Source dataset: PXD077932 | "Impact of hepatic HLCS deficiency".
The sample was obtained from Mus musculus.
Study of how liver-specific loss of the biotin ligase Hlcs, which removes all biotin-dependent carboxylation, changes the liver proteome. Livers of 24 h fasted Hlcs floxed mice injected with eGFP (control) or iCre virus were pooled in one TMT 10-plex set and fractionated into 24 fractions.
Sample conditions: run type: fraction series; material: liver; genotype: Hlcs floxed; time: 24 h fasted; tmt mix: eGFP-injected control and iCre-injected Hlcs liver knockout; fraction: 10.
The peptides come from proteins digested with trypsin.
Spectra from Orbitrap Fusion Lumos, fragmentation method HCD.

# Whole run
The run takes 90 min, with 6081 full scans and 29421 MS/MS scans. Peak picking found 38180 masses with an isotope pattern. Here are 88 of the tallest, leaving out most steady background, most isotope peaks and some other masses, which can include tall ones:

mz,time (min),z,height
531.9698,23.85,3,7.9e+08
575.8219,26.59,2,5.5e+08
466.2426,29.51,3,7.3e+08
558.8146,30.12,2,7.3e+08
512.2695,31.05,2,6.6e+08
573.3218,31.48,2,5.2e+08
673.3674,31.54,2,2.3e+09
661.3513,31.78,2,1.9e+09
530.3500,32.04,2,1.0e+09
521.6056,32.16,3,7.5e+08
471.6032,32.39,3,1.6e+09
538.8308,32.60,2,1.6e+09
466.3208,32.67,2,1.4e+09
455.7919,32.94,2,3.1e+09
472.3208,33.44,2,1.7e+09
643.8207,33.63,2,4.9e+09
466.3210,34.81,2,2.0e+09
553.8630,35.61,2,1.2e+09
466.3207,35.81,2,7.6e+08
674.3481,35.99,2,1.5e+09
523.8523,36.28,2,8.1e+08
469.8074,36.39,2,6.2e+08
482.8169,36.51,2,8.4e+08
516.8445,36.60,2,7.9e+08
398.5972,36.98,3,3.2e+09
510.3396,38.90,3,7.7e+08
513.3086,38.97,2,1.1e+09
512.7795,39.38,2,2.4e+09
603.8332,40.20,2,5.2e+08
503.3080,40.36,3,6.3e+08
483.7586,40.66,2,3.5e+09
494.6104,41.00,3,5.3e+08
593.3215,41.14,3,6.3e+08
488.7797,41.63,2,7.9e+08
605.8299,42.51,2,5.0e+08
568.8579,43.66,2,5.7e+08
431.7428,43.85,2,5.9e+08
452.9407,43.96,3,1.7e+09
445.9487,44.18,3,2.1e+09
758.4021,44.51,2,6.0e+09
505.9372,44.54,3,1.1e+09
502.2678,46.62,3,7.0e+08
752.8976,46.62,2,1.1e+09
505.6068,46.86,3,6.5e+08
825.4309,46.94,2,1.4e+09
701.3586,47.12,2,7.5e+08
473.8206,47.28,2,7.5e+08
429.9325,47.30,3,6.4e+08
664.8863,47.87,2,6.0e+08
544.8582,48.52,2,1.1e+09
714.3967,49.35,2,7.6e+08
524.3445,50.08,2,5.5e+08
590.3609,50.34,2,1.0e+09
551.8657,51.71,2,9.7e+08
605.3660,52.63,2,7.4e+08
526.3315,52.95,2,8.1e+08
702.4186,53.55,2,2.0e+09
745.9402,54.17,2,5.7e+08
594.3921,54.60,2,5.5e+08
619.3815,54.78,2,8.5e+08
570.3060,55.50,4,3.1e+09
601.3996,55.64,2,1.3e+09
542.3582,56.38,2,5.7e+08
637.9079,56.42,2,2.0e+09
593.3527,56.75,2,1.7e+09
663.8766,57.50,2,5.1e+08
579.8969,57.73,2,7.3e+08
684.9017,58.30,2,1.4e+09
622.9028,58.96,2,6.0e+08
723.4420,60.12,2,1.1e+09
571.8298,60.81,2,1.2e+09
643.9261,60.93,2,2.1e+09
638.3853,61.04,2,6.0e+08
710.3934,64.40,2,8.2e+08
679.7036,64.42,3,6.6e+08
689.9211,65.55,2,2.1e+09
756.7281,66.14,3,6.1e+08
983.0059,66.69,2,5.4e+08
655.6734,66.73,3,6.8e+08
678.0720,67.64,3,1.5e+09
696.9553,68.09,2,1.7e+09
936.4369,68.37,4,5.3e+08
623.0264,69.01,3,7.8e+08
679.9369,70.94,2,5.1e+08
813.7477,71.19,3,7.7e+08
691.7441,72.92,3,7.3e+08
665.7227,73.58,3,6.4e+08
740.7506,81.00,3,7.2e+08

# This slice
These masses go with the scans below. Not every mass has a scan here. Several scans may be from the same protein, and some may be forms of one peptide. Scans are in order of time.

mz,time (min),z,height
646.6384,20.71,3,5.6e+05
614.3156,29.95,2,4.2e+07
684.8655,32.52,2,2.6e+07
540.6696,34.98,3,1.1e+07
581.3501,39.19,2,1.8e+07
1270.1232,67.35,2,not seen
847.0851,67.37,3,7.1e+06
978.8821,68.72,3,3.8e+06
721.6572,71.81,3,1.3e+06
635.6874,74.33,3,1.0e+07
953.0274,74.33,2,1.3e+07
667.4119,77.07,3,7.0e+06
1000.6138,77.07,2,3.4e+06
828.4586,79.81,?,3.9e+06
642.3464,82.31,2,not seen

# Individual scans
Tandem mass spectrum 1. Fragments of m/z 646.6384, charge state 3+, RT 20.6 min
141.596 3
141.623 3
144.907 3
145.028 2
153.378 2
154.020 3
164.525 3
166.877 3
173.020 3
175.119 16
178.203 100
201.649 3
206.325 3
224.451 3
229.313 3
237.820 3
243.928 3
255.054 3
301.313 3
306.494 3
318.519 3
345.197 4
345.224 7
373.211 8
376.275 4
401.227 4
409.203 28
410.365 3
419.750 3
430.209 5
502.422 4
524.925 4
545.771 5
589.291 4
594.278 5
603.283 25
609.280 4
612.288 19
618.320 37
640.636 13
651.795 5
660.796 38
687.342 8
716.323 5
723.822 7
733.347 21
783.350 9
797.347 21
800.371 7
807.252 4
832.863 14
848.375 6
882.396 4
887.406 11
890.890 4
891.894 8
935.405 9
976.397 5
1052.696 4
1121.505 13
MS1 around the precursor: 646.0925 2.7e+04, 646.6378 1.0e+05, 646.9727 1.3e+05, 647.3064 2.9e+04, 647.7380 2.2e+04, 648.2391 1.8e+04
Fragment annotation:
175.119 y1 +R
345.224 y3 +AV
618.320 y6 +GSE
733.347 y7 +N(deam)
848.375 y8 +D
935.405 y9 +S
1121.505 y11 +SV
345.197 b1 +(tmt)-D
409.203 b6++
545.771 b9++ +SVS
603.283 b10++ +D
660.796 b11++ +N(deam)
797.347 b14++ +GSE
832.863 b15++ +A
882.396 b16++ +V
716.323 y7-NH3
800.371 b6-NH3
887.406 b7-NH3
594.278 b10-H2O++
651.795 b11-H2O++
723.822 b13-H2O++
640.636 precursor-H2O+++
Suggested sequence: (tmt)-DSGRGDSVSDN(deam)GSEAVR [confident, 99%]
Protein: Programmed cell death protein 4 (Pdcd4, Q61823)

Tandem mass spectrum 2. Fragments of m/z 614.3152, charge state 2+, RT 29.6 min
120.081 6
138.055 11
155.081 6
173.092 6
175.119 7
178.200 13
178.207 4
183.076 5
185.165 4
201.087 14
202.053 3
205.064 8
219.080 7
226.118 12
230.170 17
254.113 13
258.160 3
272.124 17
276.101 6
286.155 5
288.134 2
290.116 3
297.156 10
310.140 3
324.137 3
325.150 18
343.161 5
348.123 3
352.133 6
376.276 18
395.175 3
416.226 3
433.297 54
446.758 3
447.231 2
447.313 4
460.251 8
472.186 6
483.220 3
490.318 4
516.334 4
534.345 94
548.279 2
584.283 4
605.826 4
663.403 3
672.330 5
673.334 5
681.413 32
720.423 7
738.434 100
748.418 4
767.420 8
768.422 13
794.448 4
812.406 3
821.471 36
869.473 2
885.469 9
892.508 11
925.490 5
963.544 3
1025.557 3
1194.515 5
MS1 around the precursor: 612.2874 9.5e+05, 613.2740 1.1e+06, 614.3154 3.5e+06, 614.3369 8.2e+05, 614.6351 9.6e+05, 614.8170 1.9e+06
Fragment annotation:
376.276 y1 +K(tmt)
433.297 y2 +G
534.345 y3 +T
681.413 y4 +F
738.434 y5 +G
885.469 y6 +M(ox)
201.087 b2 +EA
272.124 b3 +A
343.161 b4 +A
516.334 y3-H2O
663.403 y4-H2O
720.423 y5-H2O
821.471 y6-CH4SO
892.508 y7-CH4SO
963.544 y8-CH4SO
183.076 b2-H2O
254.113 b3-H2O
325.150 b4-H2O
472.186 b5-H2O
483.220 b6-CH4SO
173.092 a2
205.064 internal M(ox)G
219.080 internal AM(ox)
276.101 internal AM(ox)G
290.116 internal AAM(ox)
352.133 internal M(ox)GF
120.081 imm. F
230.170 cleaved tag
Suggested sequence: EAAAM(ox)GFTGK(tmt) [confident, 99%]
Protein: Citramalyl-CoA lyase, mitochondrial (Clybl, Q8R4N0)

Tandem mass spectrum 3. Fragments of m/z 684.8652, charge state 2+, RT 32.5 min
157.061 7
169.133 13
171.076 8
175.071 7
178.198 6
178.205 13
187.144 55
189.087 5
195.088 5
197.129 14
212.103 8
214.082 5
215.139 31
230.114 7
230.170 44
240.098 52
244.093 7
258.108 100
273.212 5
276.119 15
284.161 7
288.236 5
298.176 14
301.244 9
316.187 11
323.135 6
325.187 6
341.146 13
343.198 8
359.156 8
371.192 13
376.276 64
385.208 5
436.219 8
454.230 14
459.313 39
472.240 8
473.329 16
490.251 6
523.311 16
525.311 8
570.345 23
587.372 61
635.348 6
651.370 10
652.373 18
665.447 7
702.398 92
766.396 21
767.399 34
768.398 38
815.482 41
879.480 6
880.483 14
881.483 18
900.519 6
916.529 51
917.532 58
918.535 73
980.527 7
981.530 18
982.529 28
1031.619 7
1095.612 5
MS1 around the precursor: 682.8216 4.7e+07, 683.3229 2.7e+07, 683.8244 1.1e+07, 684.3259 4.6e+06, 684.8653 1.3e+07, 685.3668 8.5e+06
Fragment annotation:
376.276 y1 +K(tmt)
523.311 y2 +M(ox)
651.370 y3 +Q
766.396 y4 +D
879.480 y5 +I
980.527 y6 +T
175.071 b2 +SS
276.119 b3 +T
490.251 b5 +IT
459.313 y2-CH4SO
587.372 y3-CH4SO
702.398 y4-CH4SO
815.482 y5-CH4SO
916.529 y6-CH4SO
157.061 b2-H2O
258.108 b3-H2O
371.192 b4-H2O
472.240 b5-H2O
298.176 internal TIT-H2O
316.187 internal TIT
230.170 cleaved tag
917.532 y6-CH4SO isotope
Suggested sequence: SSTITIDQM(ox)K(tmt) [confident, 99%]
Protein: Programmed cell death protein 4 (Pdcd4, Q61823)

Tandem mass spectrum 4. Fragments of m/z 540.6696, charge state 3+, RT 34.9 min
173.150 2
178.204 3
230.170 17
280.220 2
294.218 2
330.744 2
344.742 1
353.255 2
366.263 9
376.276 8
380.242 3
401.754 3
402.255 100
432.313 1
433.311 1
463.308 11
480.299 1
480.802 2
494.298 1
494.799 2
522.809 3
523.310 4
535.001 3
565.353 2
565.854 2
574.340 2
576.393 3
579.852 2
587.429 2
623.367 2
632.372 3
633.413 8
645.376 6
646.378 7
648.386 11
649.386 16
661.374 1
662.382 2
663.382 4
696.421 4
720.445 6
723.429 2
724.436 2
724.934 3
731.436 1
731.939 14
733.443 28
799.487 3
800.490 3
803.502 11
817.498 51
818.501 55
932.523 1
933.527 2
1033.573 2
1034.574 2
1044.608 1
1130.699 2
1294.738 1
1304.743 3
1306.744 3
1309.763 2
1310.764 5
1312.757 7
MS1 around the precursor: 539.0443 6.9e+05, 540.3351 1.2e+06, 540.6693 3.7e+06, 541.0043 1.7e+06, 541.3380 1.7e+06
Fragment annotation:
376.276 y1 +K(tmt)
463.308 y2 +S
576.393 y3 +L
633.413 y4 +G
720.445 y5 +S
817.498 y6 +P
932.523 y7 +D
1033.573 y8 +T
587.429 b1 +(tmt)-K(tmt)
294.218 b1++
344.742 b2++ +T
803.502 b3 +D
402.255 b3++
494.298 b5++ +PS
1044.608 b6 +G
522.809 b6++
799.487 y6-H2O
230.170 cleaved tag
523.310 b6++ isotope
800.490 y6-H2O isotope
Suggested sequence: (tmt)-K(tmt)TDPSGLSK(tmt) [confident, 99%]
Protein: CD166 antigen (Alcam, Q61490)

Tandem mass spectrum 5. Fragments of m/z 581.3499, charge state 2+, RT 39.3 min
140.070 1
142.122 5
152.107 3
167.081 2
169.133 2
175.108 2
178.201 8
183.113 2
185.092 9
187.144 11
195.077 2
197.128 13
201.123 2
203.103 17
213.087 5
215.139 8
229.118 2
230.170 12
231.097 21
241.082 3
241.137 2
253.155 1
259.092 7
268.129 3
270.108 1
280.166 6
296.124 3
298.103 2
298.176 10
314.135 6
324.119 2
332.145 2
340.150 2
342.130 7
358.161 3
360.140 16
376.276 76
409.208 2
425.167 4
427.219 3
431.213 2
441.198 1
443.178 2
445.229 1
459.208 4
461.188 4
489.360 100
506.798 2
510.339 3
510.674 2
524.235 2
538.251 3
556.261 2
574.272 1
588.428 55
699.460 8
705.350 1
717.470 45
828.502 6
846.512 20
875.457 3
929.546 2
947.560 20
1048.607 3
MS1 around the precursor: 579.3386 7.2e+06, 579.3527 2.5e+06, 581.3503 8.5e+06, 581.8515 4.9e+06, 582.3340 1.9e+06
Fragment annotation:
376.276 y1 +K(tmt)
489.360 y2 +I
588.428 y3 +V
717.470 y4 +E
846.512 y5 +E
947.560 y6 +T
1048.607 y7 +T
215.139 b2 +LT
445.229 b4 +TE
574.272 b5 +E
699.460 y4-H2O
828.502 y5-H2O
929.546 y6-H2O
197.128 b2-H2O
298.176 b3-H2O
427.219 b4-H2O
556.261 b5-H2O
187.144 a2
175.108 internal TT-CO
185.092 internal TT-H2O
201.123 internal EV-CO
203.103 internal TT
213.087 internal TE-H2O
229.118 internal EV
231.097 internal TE
241.082 internal EE-H2O
259.092 internal EE
314.135 internal TTE-H2O
332.145 internal TTE
340.150 internal EEV-H2O
342.130 internal TEE-H2O
358.161 internal EEV
360.140 internal TEE
459.208 internal TEEV
461.188 internal TTEE
230.170 cleaved tag
Suggested sequence: LTTEEVIK(tmt) [confident, 99%]
Protein: Protein phosphatase 1G (Ppm1g, Q61074)

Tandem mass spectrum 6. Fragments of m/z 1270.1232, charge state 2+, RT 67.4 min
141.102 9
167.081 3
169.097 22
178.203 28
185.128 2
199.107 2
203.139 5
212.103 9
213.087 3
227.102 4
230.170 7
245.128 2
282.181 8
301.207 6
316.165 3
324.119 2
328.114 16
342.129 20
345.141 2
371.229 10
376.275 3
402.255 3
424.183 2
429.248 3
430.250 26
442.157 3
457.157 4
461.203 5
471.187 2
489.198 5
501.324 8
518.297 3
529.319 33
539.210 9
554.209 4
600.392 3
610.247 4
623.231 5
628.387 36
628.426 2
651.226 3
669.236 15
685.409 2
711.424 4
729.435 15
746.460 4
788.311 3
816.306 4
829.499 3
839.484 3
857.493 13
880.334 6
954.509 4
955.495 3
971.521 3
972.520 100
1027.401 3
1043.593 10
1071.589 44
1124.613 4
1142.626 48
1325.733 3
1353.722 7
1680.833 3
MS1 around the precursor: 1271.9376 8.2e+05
Fragment annotation:
203.139 y2 +LA
371.229 y4 +PA
518.297 y5 +F
301.207 b1 +(tmt)-A
430.250 b2 +E
529.319 b3 +V
628.387 b4 +V
729.435 b5 +T
857.493 b6 +Q
972.520 b7 +D
1071.589 b8 +V
1142.626 b9 +A
1353.722 b11 +PN
1680.833 b14 +PDD
185.128 y2-H2O
711.424 b5-H2O
839.484 b6-H2O
954.509 b7-H2O
955.495 b7-NH3
1124.613 b9-H2O
402.255 a2
501.324 a3
600.392 a4
829.499 a6
1043.593 a8
1325.733 a11
141.102 internal AP-CO
169.097 internal AP
199.107 internal PE-CO
212.103 internal PN
213.087 internal PD
227.102 internal PE
245.128 internal FP
282.181 internal PAL
316.165 internal FPA
324.119 internal DPE-H2O
328.114 internal PDD
342.129 internal DPE
345.141 internal TQD
424.183 internal PNPD
429.248 internal FPAL
442.157 internal NPDD
457.157 internal DDPE
489.198 internal PEDF
539.210 internal PNPDD
554.209 internal PDDPE
669.236 internal PDDPED
230.170 cleaved tag
Suggested sequence: (tmt)-AEVVTQDVAPNPDDPEDFPALA [confident, 99%]
Protein: Intracellular hyaluronan-binding protein 4 (Habp4, Q9JKS5)

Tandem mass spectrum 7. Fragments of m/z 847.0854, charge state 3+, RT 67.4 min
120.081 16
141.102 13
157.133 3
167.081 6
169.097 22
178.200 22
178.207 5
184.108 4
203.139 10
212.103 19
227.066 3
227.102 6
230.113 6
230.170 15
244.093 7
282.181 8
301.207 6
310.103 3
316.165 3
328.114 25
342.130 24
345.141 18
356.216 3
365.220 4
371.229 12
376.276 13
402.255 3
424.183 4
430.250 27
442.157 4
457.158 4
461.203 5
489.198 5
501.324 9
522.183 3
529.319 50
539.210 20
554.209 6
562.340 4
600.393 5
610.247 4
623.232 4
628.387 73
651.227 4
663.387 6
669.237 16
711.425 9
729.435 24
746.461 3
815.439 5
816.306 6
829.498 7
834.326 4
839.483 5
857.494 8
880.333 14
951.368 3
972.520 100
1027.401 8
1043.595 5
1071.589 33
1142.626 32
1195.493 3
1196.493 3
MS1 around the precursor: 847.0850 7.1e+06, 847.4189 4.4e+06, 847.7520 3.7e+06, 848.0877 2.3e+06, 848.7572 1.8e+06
The same neutral mass as scan 6, at another charge and at about the same time. Shared peaks include scan 6's b4, b5, b6, b7, b8, b9, y2 and y4.
Fragment annotation:
203.139 y2 +LA
371.229 y4 +PA
301.207 b1 +(tmt)-A
430.250 b2 +E
529.319 b3 +V
628.387 b4 +V
729.435 b5 +T
857.494 b6 +Q
972.520 b7 +D
1071.589 b8 +V
1142.626 b9 +A
711.425 b5-H2O
839.483 b6-H2O
402.255 a2
501.324 a3
600.393 a4
829.498 a6
1043.595 a8
141.102 internal AP-CO
169.097 internal AP
184.108 internal PN-CO
212.103 internal PN
227.102 internal PE
230.113 internal TQ
244.093 internal QD
282.181 internal PAL
316.165 internal FPA
328.114 internal PDD
342.130 internal DPE
345.141 internal TQD
424.183 internal PNPD
442.157 internal NPDD
457.158 internal DDPE
489.198 internal PEDF
539.210 internal PNPDD
554.209 internal PDDPE
669.237 internal PDDPED
120.081 imm. F
230.170 cleaved tag
Suggested sequence: (tmt)-AEVVTQDVAPNPDDPEDFPALA [confident, 99%]
Protein: Intracellular hyaluronan-binding protein 4 (Habp4, Q9JKS5)

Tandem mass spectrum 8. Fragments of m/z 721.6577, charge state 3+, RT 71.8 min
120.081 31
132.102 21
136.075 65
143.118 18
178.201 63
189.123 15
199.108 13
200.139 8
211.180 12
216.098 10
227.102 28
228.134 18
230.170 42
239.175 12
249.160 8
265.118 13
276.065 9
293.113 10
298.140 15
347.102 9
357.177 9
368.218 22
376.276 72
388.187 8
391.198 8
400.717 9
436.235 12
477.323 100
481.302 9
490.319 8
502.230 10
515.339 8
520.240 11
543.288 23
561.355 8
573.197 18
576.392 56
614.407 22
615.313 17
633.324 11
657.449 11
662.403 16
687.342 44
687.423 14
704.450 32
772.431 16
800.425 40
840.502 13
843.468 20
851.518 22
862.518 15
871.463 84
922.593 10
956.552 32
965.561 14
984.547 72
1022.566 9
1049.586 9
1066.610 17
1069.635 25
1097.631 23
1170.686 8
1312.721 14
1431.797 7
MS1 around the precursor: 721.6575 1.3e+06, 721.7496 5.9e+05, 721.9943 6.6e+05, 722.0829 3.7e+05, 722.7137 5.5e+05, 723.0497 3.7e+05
Fragment annotation:
132.102 y1 +L
189.123 y2 +G
293.113 b2 +EY
520.240 b4 +LN
633.324 b5 +L
388.187 b3-H2O
502.230 b4-H2O
615.313 b5-H2O
265.118 a2
136.075 imm. Y
Suggested sequence: EYLNLYLQDSPEAC(cam)DYGL [fairly confident, 90%]
Protein: Glutathione S-transferase omega-1 (Gsto1, O09131)

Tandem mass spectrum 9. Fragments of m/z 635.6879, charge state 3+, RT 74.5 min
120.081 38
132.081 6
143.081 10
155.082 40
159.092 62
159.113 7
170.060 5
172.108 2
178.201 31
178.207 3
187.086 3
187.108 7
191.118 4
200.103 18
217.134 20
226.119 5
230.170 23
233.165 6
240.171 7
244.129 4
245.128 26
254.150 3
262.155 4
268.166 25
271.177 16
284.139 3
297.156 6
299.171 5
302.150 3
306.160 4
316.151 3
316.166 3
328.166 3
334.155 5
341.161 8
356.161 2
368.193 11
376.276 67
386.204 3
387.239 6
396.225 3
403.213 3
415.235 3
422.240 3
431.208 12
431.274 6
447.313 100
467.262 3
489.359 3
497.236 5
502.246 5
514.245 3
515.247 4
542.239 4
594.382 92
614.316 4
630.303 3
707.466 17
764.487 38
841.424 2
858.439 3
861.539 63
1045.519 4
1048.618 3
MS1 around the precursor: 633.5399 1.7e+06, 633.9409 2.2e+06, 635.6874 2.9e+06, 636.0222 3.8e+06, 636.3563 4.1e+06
Fragment annotation:
376.276 y1 +K(tmt)
447.313 y2 +A
594.382 y3 +F
707.466 y4 +L
764.487 y5 +G
861.539 y6 +P
431.274 y6++
143.081 b2 +AA
200.103 b3 +G
299.171 b4 +V
386.204 b5 +S
614.316 b7 +VE
858.439 b9 +PF
368.193 b5-H2O
467.262 b6-H2O
172.108 a3
271.177 a4
155.082 internal PG
159.113 internal VS-CO
187.108 internal VS
217.134 internal PF-CO
226.119 internal GVS-H2O
244.129 internal GVS
245.128 internal PF
268.166 internal PGL
284.139 internal WP
306.160 internal FW-CO
316.151 internal SVE
334.155 internal FW
341.161 internal WPG
415.235 internal PGLF
431.208 internal PFW
120.081 imm. F
159.092 imm. W
230.170 cleaved tag
Suggested sequence: AAGVSVEPFWPGLFAK(tmt) [confident, 99%]
Protein: Large ribosomal subunit protein P1 (Rplp1, P47955)

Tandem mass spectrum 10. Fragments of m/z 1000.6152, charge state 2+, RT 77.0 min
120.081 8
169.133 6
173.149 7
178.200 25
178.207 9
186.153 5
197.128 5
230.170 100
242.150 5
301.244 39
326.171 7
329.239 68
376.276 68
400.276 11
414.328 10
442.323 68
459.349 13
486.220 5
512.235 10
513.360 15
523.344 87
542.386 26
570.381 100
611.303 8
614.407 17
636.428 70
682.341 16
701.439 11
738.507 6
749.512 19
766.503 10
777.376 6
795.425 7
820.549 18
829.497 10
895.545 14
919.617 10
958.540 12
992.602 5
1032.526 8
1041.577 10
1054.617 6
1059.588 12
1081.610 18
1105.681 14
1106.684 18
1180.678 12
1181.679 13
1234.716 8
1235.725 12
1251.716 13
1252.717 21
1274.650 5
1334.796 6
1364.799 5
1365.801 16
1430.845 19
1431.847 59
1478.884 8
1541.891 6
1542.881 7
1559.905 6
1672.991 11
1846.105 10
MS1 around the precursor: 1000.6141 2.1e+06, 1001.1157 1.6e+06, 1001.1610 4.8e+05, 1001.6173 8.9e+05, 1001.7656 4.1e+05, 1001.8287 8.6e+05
Fragment annotation:
376.276 y1 +K(tmt)
523.344 y2 +F
636.428 y3 +L
749.512 y4 +I
820.549 y5 +A
919.617 y6 +V
1105.681 y8 +GE
1234.716 y9 +E
1430.845 y11 +PV
329.239 b1 +(tmt)-V
442.323 b2 +L
570.381 b3 +Q
766.503 b5 +PV
895.545 b6 +E
1081.610 b8 +GE
1180.678 b9 +V
1251.716 b10 +A
1364.799 b11 +I
1541.891 y12-NH3
301.244 a1
414.328 a2
542.386 a3
738.507 a5
169.133 internal PV-CO
197.128 internal PV
242.150 internal LQ
326.171 internal PVE
512.235 internal PVEGE
611.303 internal PVEGEV
120.081 imm. F
230.170 cleaved tag
1106.684 y8 isotope
1181.679 b9 isotope
1235.725 y9 isotope
Suggested sequence: (tmt)-VLQPVEGEVAILFK(tmt) [confident, 99%]
Protein: CD166 antigen (Alcam, Q61490)

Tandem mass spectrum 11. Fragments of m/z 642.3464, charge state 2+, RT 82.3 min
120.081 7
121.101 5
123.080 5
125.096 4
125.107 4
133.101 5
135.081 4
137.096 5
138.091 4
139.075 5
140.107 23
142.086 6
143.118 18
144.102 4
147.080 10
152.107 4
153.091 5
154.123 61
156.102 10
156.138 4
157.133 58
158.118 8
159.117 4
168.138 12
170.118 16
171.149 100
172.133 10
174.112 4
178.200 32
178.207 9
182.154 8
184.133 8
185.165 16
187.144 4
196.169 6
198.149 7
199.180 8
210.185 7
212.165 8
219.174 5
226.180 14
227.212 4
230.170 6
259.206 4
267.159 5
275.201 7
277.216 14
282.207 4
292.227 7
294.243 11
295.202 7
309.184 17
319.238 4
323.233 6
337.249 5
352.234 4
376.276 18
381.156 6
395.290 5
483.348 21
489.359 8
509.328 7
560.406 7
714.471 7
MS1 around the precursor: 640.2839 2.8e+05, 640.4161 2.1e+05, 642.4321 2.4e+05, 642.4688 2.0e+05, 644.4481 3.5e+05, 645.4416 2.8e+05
Fragment annotation: none made
Suggested sequence: not identified

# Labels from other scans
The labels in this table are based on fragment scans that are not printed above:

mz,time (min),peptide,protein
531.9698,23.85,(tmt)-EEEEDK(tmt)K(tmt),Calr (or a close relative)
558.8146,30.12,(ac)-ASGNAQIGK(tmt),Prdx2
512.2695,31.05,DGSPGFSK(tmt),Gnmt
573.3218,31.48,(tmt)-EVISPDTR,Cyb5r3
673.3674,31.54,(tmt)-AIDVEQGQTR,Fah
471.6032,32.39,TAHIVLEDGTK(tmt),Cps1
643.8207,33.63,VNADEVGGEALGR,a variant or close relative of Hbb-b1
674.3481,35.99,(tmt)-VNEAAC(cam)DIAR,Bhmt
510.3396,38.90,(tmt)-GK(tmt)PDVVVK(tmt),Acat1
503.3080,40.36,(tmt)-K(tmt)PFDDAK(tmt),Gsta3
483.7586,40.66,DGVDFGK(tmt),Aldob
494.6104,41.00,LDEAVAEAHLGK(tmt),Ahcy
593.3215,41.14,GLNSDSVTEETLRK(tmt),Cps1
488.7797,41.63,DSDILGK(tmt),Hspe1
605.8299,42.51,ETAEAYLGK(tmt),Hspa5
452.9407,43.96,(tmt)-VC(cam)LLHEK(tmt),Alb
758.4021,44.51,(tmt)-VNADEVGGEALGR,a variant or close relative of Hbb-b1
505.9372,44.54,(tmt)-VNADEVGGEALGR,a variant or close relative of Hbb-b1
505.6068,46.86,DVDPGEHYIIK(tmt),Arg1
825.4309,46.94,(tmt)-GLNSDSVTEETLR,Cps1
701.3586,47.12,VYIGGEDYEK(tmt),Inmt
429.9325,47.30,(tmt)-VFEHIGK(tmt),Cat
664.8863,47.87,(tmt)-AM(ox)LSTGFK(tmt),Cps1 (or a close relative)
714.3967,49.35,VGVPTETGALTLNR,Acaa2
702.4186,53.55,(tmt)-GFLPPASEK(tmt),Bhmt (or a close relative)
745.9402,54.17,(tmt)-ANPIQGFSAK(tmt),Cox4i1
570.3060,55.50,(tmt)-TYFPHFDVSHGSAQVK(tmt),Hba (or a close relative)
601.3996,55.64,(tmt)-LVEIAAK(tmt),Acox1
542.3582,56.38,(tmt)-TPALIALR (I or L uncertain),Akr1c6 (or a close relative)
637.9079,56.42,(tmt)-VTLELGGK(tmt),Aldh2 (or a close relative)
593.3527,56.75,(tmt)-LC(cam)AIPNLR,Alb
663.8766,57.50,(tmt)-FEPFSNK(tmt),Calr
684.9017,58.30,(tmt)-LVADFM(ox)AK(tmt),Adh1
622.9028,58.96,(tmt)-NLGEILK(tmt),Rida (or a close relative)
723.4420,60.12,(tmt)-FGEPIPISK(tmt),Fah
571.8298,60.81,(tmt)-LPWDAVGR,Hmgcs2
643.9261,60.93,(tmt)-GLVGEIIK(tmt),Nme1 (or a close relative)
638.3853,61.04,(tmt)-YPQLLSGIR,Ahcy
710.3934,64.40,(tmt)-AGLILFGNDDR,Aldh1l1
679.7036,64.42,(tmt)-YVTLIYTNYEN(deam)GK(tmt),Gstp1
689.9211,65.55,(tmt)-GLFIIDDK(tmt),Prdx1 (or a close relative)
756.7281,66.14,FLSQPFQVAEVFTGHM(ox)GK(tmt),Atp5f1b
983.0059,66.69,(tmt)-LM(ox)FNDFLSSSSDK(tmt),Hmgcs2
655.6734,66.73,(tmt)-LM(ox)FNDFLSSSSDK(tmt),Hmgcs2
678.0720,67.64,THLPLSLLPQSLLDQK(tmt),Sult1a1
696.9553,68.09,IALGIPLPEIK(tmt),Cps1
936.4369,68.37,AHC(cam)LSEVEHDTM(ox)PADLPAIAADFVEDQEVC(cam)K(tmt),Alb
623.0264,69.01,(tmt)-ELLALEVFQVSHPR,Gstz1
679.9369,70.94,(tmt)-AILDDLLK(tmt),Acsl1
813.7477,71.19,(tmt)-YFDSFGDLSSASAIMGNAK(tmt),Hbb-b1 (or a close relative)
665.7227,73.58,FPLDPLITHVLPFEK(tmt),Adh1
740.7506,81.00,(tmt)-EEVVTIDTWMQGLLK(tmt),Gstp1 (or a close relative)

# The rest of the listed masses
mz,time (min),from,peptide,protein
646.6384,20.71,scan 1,(tmt)-DSGRGDSVSDN(deam)GSEAVR,Pdcd4
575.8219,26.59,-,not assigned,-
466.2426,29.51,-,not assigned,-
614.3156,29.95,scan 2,EAAAM(ox)GFTGK(tmt),Clybl
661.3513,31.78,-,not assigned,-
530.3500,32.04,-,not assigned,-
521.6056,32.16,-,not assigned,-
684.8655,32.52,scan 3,SSTITIDQM(ox)K(tmt),Pdcd4
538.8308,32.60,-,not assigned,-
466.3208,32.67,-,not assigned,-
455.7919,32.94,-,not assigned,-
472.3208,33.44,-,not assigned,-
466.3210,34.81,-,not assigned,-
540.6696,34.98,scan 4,(tmt)-K(tmt)TDPSGLSK(tmt),Alcam
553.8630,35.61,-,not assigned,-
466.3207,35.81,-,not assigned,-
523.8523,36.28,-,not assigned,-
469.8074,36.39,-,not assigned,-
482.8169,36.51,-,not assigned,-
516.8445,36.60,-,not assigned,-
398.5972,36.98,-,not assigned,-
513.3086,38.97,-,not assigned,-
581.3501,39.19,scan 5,LTTEEVIK(tmt),Ppm1g
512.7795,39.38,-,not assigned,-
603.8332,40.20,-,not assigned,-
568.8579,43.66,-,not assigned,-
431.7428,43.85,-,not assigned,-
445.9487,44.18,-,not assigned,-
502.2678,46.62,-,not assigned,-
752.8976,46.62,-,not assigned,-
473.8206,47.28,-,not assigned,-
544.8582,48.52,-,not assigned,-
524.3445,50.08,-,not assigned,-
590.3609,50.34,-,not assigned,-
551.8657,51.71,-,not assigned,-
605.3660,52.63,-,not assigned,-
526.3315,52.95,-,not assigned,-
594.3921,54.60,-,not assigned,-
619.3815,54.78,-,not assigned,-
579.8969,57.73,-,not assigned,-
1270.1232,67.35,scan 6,(tmt)-AEVVTQDVAPNPDDPEDFPALA,Habp4
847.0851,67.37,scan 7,(tmt)-AEVVTQDVAPNPDDPEDFPALA,Habp4
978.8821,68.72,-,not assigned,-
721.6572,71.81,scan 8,EYLNLYLQDSPEAC(cam)DYGL,Gsto1
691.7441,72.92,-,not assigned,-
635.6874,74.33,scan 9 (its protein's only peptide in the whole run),AAGVSVEPFWPGLFAK(tmt),Rplp1 (rests on one peptide)
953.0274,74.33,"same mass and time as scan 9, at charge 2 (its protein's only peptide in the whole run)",AAGVSVEPFWPGLFAK(tmt),Rplp1 (rests on one peptide)
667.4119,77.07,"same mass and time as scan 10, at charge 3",(tmt)-VLQPVEGEVAILFK(tmt),Alcam
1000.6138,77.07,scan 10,(tmt)-VLQPVEGEVAILFK(tmt),Alcam
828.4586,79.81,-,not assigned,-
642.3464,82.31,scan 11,not assigned,-

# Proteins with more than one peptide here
- Scans 1 and 3: 2 peptides of Programmed cell death protein 4 (Pdcd4, Q61823). These scans cover residues 70-86 and 393-402 of its 469 residues.
- Scans 4 and 10: 2 peptides of CD166 antigen (Alcam, Q61490). These scans cover residues 176-189 and 423-431 of its 583 residues.